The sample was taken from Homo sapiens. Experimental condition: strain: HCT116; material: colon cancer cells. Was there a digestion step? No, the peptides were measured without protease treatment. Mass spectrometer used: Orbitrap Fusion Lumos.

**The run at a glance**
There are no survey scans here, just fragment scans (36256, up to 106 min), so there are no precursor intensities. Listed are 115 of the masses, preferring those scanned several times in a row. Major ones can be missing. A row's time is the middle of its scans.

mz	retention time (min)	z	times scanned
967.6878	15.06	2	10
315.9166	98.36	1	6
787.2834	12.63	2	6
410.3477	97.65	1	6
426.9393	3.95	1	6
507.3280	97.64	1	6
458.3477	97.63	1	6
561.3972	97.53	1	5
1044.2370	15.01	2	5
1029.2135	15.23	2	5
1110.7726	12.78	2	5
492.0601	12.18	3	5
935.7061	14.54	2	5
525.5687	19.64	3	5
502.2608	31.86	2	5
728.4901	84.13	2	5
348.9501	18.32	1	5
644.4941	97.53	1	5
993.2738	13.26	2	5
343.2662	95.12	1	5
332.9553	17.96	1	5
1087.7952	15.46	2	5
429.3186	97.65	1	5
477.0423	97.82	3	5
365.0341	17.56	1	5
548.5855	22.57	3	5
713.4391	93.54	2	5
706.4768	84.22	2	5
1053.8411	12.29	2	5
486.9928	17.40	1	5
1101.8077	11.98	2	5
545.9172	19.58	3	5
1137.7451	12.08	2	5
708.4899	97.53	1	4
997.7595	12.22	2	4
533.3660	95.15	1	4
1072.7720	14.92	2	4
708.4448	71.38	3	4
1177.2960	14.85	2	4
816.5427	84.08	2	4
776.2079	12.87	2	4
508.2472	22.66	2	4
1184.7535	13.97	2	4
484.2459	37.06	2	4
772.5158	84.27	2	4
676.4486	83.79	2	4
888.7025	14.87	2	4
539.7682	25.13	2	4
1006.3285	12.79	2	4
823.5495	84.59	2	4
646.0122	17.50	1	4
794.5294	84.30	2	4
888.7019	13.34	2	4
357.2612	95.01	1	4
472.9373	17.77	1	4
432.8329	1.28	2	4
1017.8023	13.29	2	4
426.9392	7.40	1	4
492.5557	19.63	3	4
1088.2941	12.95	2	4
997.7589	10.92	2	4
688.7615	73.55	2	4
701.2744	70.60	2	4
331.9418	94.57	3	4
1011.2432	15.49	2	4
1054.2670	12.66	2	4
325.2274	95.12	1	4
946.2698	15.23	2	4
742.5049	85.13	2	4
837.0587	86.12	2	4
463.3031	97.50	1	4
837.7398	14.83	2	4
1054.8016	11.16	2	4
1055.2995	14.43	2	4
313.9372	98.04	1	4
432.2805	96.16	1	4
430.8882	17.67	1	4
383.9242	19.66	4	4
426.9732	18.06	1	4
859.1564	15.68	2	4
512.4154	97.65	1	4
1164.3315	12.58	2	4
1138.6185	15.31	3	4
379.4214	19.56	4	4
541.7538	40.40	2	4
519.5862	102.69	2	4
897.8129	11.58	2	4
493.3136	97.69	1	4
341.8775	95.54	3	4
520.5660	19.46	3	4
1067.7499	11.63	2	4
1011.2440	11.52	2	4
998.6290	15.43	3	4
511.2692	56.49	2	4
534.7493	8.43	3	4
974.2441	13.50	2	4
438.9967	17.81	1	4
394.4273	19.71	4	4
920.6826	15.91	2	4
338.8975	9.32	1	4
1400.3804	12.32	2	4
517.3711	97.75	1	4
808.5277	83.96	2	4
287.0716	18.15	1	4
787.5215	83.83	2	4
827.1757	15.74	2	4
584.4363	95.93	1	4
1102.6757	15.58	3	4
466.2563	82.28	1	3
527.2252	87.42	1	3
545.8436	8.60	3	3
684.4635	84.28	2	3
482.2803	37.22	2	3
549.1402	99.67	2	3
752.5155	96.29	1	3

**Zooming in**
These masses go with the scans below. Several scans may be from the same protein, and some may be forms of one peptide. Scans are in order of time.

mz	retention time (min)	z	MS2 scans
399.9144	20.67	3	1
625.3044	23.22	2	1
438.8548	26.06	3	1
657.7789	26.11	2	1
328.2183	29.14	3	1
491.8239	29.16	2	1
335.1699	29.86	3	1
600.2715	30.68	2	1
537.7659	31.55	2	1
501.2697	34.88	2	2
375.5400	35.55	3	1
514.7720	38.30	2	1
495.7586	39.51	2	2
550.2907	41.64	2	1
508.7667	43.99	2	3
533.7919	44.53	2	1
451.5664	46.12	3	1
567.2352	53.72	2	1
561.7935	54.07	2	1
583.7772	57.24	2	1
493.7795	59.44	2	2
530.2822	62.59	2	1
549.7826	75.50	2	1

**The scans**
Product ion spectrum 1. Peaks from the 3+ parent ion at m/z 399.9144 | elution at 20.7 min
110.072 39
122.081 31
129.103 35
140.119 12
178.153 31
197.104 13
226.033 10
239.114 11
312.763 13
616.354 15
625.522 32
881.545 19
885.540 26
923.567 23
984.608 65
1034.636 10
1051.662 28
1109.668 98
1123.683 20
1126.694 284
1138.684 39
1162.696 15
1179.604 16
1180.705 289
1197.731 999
Sequence: GRVIRGQRKGA
Reliability: probable, 90%
From: Large ribosomal subunit protein uL2 (RPL8, P62917)
Fragment matches:
b2-NH3 197.104
y6 616.354
y8 885.540
b8 923.567
y9 984.608
b9-NH3 1034.636
b9 1051.662
y10-NH3 1123.683
precursor 1197.731

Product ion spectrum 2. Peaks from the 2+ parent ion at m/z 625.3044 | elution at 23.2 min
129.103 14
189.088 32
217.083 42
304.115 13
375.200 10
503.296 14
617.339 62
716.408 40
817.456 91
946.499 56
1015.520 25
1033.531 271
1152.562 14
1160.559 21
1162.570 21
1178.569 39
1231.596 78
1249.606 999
Sequence: SESETVNKERA
Reliability: confident, 99%
From: Ankyrin repeat and LEM domain-containing protein 2 (ANKLE2, Q86XL3)
Fragment matches:
a2 189.088
b2 217.083
b3 304.115
y3 375.200
y4 503.296
y5 617.339
y6 716.408
y7 817.456
y8 946.499
y9-H2O 1015.520
y9 1033.531
b10 1160.559
y10 1162.570
precursor 1249.606

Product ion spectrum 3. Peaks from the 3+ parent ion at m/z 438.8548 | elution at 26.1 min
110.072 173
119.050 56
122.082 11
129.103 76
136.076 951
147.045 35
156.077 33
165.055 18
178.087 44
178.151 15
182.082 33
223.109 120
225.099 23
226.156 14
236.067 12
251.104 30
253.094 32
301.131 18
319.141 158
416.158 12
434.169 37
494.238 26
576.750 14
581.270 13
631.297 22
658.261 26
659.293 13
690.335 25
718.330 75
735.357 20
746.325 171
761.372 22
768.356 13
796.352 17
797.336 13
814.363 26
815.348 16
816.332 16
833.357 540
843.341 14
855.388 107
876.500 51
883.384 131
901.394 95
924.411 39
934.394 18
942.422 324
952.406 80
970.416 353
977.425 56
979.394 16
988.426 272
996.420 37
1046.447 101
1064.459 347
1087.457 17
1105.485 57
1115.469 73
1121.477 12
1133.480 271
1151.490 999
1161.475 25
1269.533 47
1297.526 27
Sequence: YSSYRSHDHY
Reliability: confident, 99%
From: Peroxisome proliferator-activated receptor gamma coactivator-related protein 1 (PPRC1, Q5VV67)
Fragment matches:
immonium H 110.072
immonium Y 136.076
y1 182.082
a2 223.109
internal SH 225.099
b2 251.104
internal HD 253.094
y2-H2O 301.131
y2 319.141
y3-H2O 416.158
y3 434.169
internal SSYR 494.238
y5 658.261
y6-H2O 796.352
y6-NH3 797.336
y6 814.363
y7 977.425
b8-NH3 979.394
b8 996.420
y8-H2O 1046.447
y8 1064.459
a9 1105.485
b9-H2O 1115.469
b9 1133.480
y9 1151.490

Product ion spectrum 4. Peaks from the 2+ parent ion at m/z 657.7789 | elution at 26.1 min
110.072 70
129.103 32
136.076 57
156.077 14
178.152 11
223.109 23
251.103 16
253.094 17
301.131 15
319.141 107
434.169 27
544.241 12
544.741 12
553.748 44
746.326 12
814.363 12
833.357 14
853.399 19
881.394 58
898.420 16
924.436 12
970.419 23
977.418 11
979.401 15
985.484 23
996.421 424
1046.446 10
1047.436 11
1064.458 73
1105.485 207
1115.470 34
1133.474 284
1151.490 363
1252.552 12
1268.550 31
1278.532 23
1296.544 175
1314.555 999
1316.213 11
The same neutral mass as scan 3, in a different charge state and at about the same time. Recurring here: scan 3's b8, b9, y2, y3, y6, y7, y8 and y9.
Sequence: YSSYRSHDHY
Reliability: confident, 99%
From: Peroxisome proliferator-activated receptor gamma coactivator-related protein 1 (PPRC1, Q5VV67)
Fragment matches:
immonium H 110.072
immonium Y 136.076
a2 223.109
b2 251.103
internal HD 253.094
y2-H2O 301.131
y2 319.141
y3 434.169
y6 814.363
a7 853.399
b7 881.394
y7 977.418
b8-NH3 979.401
b8 996.421
y8-H2O 1046.446
y8-NH3 1047.436
y8 1064.458
a9 1105.485
b9-H2O 1115.470
b9 1133.474
y9 1151.490
precursor 1314.555

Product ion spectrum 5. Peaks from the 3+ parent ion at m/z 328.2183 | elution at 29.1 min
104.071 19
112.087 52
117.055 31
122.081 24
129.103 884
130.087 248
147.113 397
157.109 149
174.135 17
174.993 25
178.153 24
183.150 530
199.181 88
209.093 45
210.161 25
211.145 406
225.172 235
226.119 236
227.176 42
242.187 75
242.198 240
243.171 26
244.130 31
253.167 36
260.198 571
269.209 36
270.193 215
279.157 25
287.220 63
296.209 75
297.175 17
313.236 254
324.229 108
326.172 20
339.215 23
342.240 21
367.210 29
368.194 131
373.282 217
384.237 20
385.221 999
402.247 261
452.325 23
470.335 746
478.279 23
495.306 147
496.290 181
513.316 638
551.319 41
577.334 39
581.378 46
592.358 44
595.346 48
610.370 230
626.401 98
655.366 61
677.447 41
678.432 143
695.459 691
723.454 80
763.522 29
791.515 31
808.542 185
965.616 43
Sequence: RIDKPILK
Reliability: confident, 99%
From: Large ribosomal subunit protein uL2 (RPL8, P62917)
Fragment matches:
immonium R-NH3 112.087
y1-H2O 129.103
y1-NH3 130.087
y1 147.113
internal PI-CO 183.150
internal IL-CO 199.181
internal PI 211.145
internal IL 227.176
y2-H2O 242.187
a2 242.198
y2-NH3 243.171
internal DK 244.130
b2-NH3 253.167
y2 260.198
b2 270.193
b5-NH3++ 297.175
internal PIL 324.229
b3-H2O 367.210
b3-NH3 368.194
y3 373.282
b3 385.221
y4-H2O 452.325
y4 470.335
b4-H2O 495.306
b4-NH3 496.290
b4 513.316
b5-H2O 592.358
b5 610.370
a6 695.459
b6 723.454

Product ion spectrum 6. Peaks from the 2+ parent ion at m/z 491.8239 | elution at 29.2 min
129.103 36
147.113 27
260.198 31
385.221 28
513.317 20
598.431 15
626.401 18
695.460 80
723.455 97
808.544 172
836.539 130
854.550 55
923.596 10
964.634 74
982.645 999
Same neutral mass as scan 5, in a different charge state and at about the same time. Recurring here: scan 5's b3, b4, b6, y1 and y2.
Sequence: RIDKPILK
Reliability: confident, 99%
From: Large ribosomal subunit protein uL2 (RPL8, P62917)
Fragment matches:
y1-H2O 129.103
y1 147.113
y2 260.198
b3 385.221
b4 513.317
y5 598.431
a6 695.460
b6 723.455
a7 808.544
b7 836.539
precursor 982.645

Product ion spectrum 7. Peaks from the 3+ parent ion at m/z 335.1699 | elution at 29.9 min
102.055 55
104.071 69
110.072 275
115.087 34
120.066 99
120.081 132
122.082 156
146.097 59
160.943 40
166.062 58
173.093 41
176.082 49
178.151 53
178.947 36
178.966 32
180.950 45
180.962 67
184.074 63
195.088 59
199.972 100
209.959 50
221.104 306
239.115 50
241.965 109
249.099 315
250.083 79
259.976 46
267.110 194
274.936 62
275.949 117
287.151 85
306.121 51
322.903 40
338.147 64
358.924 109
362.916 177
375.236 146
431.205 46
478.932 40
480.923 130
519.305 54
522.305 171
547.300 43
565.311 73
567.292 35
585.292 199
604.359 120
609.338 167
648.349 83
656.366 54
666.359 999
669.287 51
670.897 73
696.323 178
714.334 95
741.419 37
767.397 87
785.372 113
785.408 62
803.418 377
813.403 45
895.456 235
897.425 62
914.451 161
Sequence: AEHGSFRVT
Reliability: confident, 99%
From: Run domain Beclin-1-interacting and cysteine-rich domain-containing protein (RUBCN, Q92622)
Fragment matches:
y1-H2O 102.055
immonium H 110.072
y1 120.066
immonium F 120.081
a2 173.093
internal HG 195.088
internal EH-CO 239.115
internal EH-H2O 249.099
internal EH 267.110
b3 338.147
y3 375.236
y4 522.305
y5 609.338
y6-H2O 648.349
y6 666.359
b7 785.372
y7-H2O 785.408
y7 803.418
y8-H2O 914.451

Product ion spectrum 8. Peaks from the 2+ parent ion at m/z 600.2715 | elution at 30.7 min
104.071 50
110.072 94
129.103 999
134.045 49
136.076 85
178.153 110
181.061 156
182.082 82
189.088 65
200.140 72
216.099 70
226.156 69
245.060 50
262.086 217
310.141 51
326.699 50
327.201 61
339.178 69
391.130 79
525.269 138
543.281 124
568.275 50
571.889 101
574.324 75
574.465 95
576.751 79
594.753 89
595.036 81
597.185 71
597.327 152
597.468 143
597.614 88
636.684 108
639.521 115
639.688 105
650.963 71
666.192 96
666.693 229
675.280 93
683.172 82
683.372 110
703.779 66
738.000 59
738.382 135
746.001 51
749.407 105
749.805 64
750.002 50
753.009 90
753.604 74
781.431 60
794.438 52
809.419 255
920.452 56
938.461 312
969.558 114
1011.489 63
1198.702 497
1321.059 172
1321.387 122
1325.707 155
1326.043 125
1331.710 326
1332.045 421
Sequence: NM(+15.99)EANVKSQY
Reliability: confident, 99%
From: Cyclin-T1 (CCNT1, O60563)
Fragment matches:
immonium Y 136.076
y1 182.082
b2-NH3 245.060
b2 262.086
y2 310.141
b3 391.130
y4 525.269
precursor-CH4SO++ 568.275
b6 675.280
y6 738.382
y7 809.419
y8-H2O 920.452
y8 938.461

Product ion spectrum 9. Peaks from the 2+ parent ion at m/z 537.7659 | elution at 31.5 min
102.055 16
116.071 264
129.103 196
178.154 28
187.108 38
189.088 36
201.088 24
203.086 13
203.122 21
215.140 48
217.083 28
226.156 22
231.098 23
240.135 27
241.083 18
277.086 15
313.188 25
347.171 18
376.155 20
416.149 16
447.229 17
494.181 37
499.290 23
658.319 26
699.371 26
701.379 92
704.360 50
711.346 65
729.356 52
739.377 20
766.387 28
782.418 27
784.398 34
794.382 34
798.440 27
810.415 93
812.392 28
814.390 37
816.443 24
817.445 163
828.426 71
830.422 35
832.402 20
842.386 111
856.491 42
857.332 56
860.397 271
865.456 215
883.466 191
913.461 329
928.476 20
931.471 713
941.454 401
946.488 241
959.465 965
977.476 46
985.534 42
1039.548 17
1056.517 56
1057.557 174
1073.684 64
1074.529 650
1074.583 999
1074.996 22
Sequence: EEDRKAMVP
Reliability: confident, 99%
From: Pre-mRNA-splicing factor ATP-dependent RNA helicase DHX16 (DHX16, O60231)
Fragment matches:
a1 102.055
y1 116.071
y2 215.140
a2 231.098
b2-H2O 241.083
b5 658.319
b6-H2O 711.346
b6 729.356
y7-H2O 798.440
y7 816.443
a7 832.402
b7-H2O 842.386
b7 860.397
a8 931.471
b8-H2O 941.454
b8 959.465
precursor 1074.529

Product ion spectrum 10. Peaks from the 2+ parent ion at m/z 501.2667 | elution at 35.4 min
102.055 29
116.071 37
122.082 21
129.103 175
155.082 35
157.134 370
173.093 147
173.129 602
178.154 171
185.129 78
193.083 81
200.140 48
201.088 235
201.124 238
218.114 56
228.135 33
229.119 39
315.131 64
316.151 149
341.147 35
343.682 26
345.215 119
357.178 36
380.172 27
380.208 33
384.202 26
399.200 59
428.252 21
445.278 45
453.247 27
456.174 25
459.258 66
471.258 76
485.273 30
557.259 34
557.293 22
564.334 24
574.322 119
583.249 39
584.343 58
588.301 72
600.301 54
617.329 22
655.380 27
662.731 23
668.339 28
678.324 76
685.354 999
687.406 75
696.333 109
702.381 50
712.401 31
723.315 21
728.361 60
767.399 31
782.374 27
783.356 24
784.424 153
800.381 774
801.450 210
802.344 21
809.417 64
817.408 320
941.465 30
Sequence: AENLEKVQA
Reliability: confident, 99%
From: Beclin-1 (BECN1, Q14457)
Fragment matches:
immonium E 102.055
a2 173.093
b2 201.088
y2 218.114
b3 315.131
internal ENL 357.178
b7-NH3++ 384.202
y4-NH3 428.252
y4 445.278
internal NLEK 485.273
b5 557.259
y5-NH3 557.293
y5 574.322
b6 685.354
y6 687.406
b7-NH3 767.399
b7 784.424
y7 801.450

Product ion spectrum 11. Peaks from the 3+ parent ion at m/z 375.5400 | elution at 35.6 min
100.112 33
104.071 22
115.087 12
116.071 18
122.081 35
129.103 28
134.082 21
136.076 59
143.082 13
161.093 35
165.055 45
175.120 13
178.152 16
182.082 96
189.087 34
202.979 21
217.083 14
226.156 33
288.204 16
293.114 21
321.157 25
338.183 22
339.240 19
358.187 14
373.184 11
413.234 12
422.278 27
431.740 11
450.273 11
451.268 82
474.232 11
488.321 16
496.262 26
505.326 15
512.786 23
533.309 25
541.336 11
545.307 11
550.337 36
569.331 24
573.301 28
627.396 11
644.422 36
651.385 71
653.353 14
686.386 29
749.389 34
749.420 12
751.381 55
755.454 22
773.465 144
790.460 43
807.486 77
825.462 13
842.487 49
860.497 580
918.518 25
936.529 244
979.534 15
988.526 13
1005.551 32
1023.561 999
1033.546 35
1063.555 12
Sequence: TSERTVLRY
Reliability: confident, 99%
From: Pre-mRNA-splicing factor ATP-dependent RNA helicase DHX16 (DHX16, O60231)
Fragment matches:
immonium Y 136.076
a2 161.093
y1 182.082
b2 189.087
internal SE 217.083
y2-NH3 321.157
y2 338.183
internal SER 373.184
y3 451.268
b4 474.232
y4-NH3 533.309
y4 550.337
y5 651.385
y6-NH3 790.460
y6 807.486
y7-H2O 918.518
y7 936.529
y8-H2O 1005.551
y8 1023.561

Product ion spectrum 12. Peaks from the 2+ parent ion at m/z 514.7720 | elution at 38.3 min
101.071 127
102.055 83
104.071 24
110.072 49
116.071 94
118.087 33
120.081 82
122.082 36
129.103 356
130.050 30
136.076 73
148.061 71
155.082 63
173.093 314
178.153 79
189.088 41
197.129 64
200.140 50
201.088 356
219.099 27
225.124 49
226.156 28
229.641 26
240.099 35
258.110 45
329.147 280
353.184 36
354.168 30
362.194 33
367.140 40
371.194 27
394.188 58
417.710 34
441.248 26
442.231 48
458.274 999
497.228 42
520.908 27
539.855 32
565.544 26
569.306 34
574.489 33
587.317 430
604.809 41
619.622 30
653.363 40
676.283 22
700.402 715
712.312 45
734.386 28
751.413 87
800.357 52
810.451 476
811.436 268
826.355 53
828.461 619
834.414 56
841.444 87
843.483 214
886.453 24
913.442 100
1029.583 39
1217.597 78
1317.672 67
Sequence: AEQLEPRVS
Reliability: confident, 99%
From: Pre-mRNA-splicing factor 38A (PRPF38A, Q8NAV1)
Fragment matches:
immonium Q 101.071
immonium E 102.055
a2 173.093
b2 201.088
y4++ 229.641
internal EQ-H2O 240.099
internal EQ 258.110
b3 329.147
internal EQL-H2O 353.184
internal EQL 371.194
y4-NH3 441.248
b4 442.231
y4 458.274
y5-H2O 569.306
y5 587.317
y6 700.402
y7-H2O 810.451
y7-NH3 811.436
y7 828.461

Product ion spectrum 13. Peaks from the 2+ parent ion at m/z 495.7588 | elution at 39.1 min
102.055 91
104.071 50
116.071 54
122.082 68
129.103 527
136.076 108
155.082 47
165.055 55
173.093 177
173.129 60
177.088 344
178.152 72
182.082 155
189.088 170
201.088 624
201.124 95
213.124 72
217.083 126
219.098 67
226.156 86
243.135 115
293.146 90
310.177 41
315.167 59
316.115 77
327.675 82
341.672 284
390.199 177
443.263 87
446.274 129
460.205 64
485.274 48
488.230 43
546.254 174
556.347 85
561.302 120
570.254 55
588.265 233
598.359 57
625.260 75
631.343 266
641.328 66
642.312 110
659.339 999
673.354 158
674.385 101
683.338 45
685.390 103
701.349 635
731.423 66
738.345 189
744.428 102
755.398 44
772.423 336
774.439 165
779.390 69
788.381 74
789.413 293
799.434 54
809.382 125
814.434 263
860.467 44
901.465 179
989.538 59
Sequence: SEDKQILSA
Reliability: probable, 95%
From: Serine-threonine kinase receptor-associated protein (STRAP, Q9Y3F4)
Fragment matches:
immonium E 102.055
y2 177.088
a2 189.088
b2 217.083
b4 460.205
internal DKQI 485.274
b5-H2O 570.254
b5 588.265
a6 673.354
b6-H2O 683.338
b6 701.349
y7 774.439
b7 814.434
b8 901.465

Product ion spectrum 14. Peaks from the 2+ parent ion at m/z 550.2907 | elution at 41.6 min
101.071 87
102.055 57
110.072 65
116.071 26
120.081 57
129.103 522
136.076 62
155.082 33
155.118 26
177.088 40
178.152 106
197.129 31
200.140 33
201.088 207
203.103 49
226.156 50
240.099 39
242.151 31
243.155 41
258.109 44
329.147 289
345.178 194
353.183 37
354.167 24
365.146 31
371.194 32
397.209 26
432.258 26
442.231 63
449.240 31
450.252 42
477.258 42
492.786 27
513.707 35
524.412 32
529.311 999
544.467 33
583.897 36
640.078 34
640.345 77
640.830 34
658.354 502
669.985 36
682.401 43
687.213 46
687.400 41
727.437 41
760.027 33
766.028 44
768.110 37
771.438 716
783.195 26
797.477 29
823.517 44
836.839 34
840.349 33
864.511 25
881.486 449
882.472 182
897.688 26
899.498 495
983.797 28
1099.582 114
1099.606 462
Against scan 12, the neutral mass is about 71.04 Da heavier. The peaks in common include that scan's b2, b3 and b4. Shifted by that mass: scan 12's y4 to 529.311 (y5 here), y5 to 658.354 (y6 here), y6 to 771.438 (y7 here), y7 to 899.498 (y8 here).
Sequence: AEQLEPRVSA
Reliability: confident, 99%
From: Pre-mRNA-splicing factor 38A (PRPF38A, Q8NAV1)
Fragment matches:
immonium Q 101.071
immonium E 102.055
y2 177.088
b2 201.088
internal EQ-H2O 240.099
internal QL 242.151
internal EQ 258.109
b3 329.147
internal EQL-H2O 353.183
internal EQL 371.194
y4 432.258
b4 442.231
y8++ 450.252
y5 529.311
y6-H2O 640.345
y6 658.354
y7 771.438
y8-H2O 881.486
y8-NH3 882.472
y8 899.498
precursor 1099.582

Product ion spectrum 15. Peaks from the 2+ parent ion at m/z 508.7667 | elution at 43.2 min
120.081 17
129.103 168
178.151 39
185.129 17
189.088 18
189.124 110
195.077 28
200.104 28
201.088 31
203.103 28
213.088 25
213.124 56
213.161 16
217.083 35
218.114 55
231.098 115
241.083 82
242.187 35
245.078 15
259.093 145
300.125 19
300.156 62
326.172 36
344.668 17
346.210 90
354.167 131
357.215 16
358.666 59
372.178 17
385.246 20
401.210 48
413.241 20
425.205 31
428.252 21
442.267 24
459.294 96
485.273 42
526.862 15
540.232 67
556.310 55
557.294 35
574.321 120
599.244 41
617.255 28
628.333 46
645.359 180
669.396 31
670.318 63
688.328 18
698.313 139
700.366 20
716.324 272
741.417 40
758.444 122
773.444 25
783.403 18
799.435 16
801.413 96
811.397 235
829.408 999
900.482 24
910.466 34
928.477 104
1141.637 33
Sequence: EELADIKQA
Reliability: confident, 99%
From: DnaJ homolog subfamily C member 9 (DNAJC9, Q8WXX5)
Fragment matches:
y2-H2O 200.104
y2-NH3 201.088
y2 218.114
a2 231.098
b2-H2O 241.083
b2 259.093
internal LAD 300.156
y3 346.210
b3-H2O 354.167
internal DIK 357.215
b3 372.178
internal LADI 413.241
b4-H2O 425.205
internal ADIK 428.252
y4-NH3 442.267
y4 459.294
internal DIKQ 485.273
b5-H2O 540.232
y5-H2O 556.310
y5-NH3 557.294
y5 574.321
y6-NH3 628.333
y6 645.359
y7-NH3 741.417
y7 758.444

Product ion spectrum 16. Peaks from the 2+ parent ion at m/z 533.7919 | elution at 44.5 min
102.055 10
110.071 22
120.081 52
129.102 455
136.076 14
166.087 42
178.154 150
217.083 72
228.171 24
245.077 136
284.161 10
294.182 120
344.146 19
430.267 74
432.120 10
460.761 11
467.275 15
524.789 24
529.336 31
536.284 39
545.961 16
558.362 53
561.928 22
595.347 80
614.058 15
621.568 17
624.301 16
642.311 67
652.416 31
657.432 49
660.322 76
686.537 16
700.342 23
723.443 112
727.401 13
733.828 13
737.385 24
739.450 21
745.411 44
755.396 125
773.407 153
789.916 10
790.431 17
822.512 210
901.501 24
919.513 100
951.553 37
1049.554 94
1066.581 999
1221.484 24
Sequence: DEVKSTIKF
Reliability: confident, 99%
From: Large ribosomal subunit protein uL1 (RPL10A, P62906)
Fragment matches:
immonium E 102.055
immonium F 120.081
y1 166.087
a2 217.083
b2 245.077
y2 294.182
b3 344.146
internal KSTI 430.267
y8-H2O++ 467.275
precursor-H2O++ 524.789
y5 595.347
b6-H2O 642.311
b6 660.322
y6 723.443
a7 745.411
b7-H2O 755.396
b7 773.407
y7 822.512
b8 901.501
y8 951.553
precursor 1066.581

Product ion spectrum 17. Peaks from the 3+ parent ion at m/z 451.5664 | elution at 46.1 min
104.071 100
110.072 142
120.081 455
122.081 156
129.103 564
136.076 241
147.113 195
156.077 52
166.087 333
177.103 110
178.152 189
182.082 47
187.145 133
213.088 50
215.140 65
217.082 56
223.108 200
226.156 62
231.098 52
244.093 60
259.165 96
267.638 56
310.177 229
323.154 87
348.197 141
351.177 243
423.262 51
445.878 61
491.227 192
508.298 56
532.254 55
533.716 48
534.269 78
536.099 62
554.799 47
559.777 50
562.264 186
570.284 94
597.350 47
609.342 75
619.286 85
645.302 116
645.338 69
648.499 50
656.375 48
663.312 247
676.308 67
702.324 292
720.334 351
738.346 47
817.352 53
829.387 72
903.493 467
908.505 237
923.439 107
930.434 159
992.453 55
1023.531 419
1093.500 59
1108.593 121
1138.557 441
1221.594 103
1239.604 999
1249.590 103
Sequence: LTDDGNKWLYK
Reliability: confident, 99%
From: 26S proteasome non-ATPase regulatory subunit 2 (PSMD2, Q13200)
Fragment matches:
y1-H2O 129.103
immonium Y 136.076
y1 147.113
a2 187.145
b2 215.140
y2 310.177
y3 423.262
y4 609.342
y7 908.505
b8 930.434
y8 1023.531
y9 1138.557
y10-H2O 1221.594
y10 1239.604

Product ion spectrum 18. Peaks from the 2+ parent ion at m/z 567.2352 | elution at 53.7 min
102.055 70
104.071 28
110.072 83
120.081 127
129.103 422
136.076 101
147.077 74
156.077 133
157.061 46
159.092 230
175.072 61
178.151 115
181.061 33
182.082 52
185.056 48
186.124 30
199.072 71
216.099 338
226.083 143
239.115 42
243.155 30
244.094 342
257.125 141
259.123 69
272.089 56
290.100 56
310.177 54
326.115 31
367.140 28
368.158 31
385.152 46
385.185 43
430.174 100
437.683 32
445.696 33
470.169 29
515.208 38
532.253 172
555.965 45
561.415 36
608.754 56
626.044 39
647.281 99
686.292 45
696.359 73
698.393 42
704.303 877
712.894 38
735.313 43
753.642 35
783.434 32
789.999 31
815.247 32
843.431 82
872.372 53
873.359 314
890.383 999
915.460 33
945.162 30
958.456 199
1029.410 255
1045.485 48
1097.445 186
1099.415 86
Sequence: NEWGDFQTH
Reliability: confident, 99%
From: Trafficking protein particle complex subunit 9 (TRAPPC9, Q96Q05)
Fragment matches:
immonium E 102.055
immonium H 110.072
immonium F 120.081
y1 156.077
immonium W 159.092
a2 216.099
b2-H2O 226.083
y2-H2O 239.115
b2 244.094
y2 257.125
y3-NH3 368.158
y3 385.185
b3 430.174
y7++ 445.696
b4-NH3 470.169
y4 532.253
y5 647.281
y6-H2O 686.292
y6 704.303
y7-H2O 872.372
y7-NH3 873.359
y7 890.383

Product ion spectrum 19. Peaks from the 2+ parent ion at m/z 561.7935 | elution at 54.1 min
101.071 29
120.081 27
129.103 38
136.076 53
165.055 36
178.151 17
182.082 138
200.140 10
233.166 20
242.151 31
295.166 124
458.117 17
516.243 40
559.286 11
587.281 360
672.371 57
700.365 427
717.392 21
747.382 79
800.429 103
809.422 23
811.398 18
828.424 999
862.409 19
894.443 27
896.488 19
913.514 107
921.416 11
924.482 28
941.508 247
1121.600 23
Sequence: RTEEALQLY
Reliability: confident, 99%
From: Signal recognition particle subunit SRP72 (SRP72, O76094)
Fragment matches:
immonium Q 101.071
immonium Y 136.076
y1 182.082
internal LQ 242.151
y2 295.166
b4 516.243
a5 559.286
b5 587.281
a6 672.371
b6 700.365
a7 800.429
b7-NH3 811.398
b7 828.424
a8 913.514
b8-NH3 924.482
b8 941.508

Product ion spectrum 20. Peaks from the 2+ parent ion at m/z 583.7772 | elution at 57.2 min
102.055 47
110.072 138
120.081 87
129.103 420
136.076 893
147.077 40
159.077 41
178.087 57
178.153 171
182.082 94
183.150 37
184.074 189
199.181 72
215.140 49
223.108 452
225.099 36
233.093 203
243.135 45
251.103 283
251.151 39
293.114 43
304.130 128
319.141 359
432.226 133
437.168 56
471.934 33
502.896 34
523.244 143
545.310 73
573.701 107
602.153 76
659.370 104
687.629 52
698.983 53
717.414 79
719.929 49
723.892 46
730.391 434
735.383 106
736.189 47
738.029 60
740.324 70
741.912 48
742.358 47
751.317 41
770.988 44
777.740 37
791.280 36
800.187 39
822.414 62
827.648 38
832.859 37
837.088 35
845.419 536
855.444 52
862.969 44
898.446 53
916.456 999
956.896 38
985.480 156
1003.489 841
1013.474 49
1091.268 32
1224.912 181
Sequence: YSADGQLLHY
Reliability: confident, 99%
From: Rho GTPase-activating protein 39 (ARHGAP39, Q9C0H5)
Fragment matches:
immonium H 110.072
immonium Y 136.076
internal SA 159.077
y1 182.082
a2 223.108
b2-H2O 233.093
b2 251.103
internal LH 251.151
b3-H2O 304.130
y2 319.141
y3 432.226
b4 437.168
y4 545.310
y6 730.391
y7 845.419
y8-H2O 898.446
y8 916.456
b9 985.480
y9 1003.489

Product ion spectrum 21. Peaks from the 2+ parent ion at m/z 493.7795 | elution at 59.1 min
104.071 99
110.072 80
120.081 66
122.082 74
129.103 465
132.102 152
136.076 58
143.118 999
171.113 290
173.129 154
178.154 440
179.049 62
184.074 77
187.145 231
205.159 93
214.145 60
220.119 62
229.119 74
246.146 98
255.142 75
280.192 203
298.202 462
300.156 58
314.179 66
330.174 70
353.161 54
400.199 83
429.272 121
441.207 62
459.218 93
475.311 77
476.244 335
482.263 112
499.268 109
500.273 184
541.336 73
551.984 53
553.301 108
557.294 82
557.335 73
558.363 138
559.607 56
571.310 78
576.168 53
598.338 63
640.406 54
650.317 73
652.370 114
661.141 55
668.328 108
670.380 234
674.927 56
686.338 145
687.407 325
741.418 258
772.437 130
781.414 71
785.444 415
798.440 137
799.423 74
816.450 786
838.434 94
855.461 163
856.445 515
Sequence: GLEEKIANL
Reliability: confident, 99%
From: Protein S100-A14 (S100A14, Q9HCY8)
Fragment matches:
y1 132.102
a2 143.118
b2 171.113
y2-NH3 229.119
y2 246.146
b3 300.156
internal LEEK 500.273
y5-NH3 541.336
b5 557.294
y5 558.363
b6-H2O 652.370
b6 670.380
y6 687.407
b7 741.418
y7-H2O 798.440
y7-NH3 799.423
y7 816.450
b8-NH3 838.434
b8 855.461

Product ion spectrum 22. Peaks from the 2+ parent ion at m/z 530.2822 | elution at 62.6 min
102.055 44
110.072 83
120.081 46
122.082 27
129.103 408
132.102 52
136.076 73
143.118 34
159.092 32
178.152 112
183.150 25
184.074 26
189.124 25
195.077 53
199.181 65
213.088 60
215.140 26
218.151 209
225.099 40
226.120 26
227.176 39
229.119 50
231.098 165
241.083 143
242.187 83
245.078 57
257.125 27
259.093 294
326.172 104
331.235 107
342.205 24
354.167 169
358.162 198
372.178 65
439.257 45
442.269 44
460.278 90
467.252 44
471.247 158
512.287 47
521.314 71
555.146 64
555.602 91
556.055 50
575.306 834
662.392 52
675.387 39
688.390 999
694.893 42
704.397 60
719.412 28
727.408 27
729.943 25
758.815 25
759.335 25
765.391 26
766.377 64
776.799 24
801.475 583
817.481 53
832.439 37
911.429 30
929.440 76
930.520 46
Sequence: EEIIDELKA
Reliability: confident, 99%
From: NADH dehydrogenase [ubiquinone] flavoprotein 2, mitochondrial (NDUFV2, P19404)
Fragment matches:
a1 102.055
internal II-CO 199.181
y2 218.151
internal II 227.176
internal ID 229.119
a2 231.098
b2-H2O 241.083
internal LK 242.187
internal DE 245.078
b2 259.093
y3 331.235
internal IID 342.205
b3-H2O 354.167
internal IDE 358.162
b3 372.178
y4-H2O 442.269
y4 460.278
b4-H2O 467.252
internal EIID 471.247
y5 575.306
y6 688.390
y7 801.475
y8 930.520

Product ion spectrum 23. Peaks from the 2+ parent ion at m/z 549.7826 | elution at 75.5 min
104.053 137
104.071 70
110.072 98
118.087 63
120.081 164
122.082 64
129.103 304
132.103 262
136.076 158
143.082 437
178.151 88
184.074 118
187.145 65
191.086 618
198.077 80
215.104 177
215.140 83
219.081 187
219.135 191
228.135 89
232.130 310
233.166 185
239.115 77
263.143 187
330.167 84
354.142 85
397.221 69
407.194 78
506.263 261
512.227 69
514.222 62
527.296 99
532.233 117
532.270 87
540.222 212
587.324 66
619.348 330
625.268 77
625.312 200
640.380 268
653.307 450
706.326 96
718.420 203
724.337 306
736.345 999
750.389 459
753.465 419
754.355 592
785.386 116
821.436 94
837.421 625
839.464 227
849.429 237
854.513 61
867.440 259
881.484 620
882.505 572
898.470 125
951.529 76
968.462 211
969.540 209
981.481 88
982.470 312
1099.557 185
Sequence: HTDWLTLNV
Reliability: confident, 99%
From: BTB/POZ domain-containing protein KCTD9 (KCTD9, Q7L273)
Fragment matches:
immonium H 110.072
y1 118.087
y2-NH3 215.104
y2 232.130
b2 239.115
b3 354.142
a4 512.227
b4 540.222
a5 625.312
b5 653.307
b6-H2O 736.345
b6 754.355
b7-H2O 849.429
b7 867.440
b8 981.481

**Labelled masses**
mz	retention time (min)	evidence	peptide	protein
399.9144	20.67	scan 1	GRVIRGQRKGA	RPL8
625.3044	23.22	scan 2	SESETVNKERA	ANKLE2
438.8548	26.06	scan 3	YSSYRSHDHY	PPRC1
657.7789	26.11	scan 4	YSSYRSHDHY	PPRC1
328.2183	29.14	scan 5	RIDKPILK	RPL8
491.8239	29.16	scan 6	RIDKPILK	RPL8
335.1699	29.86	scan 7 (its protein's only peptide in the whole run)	AEHGSFRVT	RUBCN (rests on one peptide)
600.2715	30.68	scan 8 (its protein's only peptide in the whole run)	NM(+15.99)EANVKSQY	CCNT1 (rests on one peptide)
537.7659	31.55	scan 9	EEDRKAMVP	DHX16
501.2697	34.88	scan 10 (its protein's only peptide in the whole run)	AENLEKVQA	BECN1 (rests on one peptide)
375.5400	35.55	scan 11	TSERTVLRY	DHX16
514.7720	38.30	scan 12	AEQLEPRVS	PRPF38A
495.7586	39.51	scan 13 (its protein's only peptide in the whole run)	SEDKQILSA	STRAP (rests on one peptide)
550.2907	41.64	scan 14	AEQLEPRVSA	PRPF38A
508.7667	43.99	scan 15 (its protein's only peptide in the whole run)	EELADIKQA	DNAJC9 (rests on one peptide)
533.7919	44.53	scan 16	DEVKSTIKF	RPL10A
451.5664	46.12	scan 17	LTDDGNKWLYK	PSMD2
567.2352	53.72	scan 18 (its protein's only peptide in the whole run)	NEWGDFQTH	TRAPPC9 (rests on one peptide)
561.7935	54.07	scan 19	RTEEALQLY	SRP72
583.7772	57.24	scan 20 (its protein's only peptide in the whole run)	YSADGQLLHY	ARHGAP39 (rests on one peptide)
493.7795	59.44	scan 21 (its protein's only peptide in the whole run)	GLEEKIANL	S100A14 (rests on one peptide)
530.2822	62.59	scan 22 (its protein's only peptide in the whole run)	EEIIDELKA	NDUFV2 (rests on one peptide)
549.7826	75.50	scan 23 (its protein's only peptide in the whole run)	HTDWLTLNV	KCTD9 (rests on one peptide)

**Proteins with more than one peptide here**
- Scans 1, 5 and 6: 2 peptides of Large ribosomal subunit protein uL2 (RPL8, P62917). These scans cover residues 2-12 and 174-181 of its 257 residues.
- Scans 9 and 11: 2 peptides of Pre-mRNA-splicing factor ATP-dependent RNA helicase DHX16 (DHX16, O60231). These scans cover residues 216-224 and 487-495 of its 1041 residues.
- Scans 12 and 14: 2 peptides of Pre-mRNA-splicing factor 38A (PRPF38A, Q8NAV1). These scans cover residues 174-183 of its 312 residues.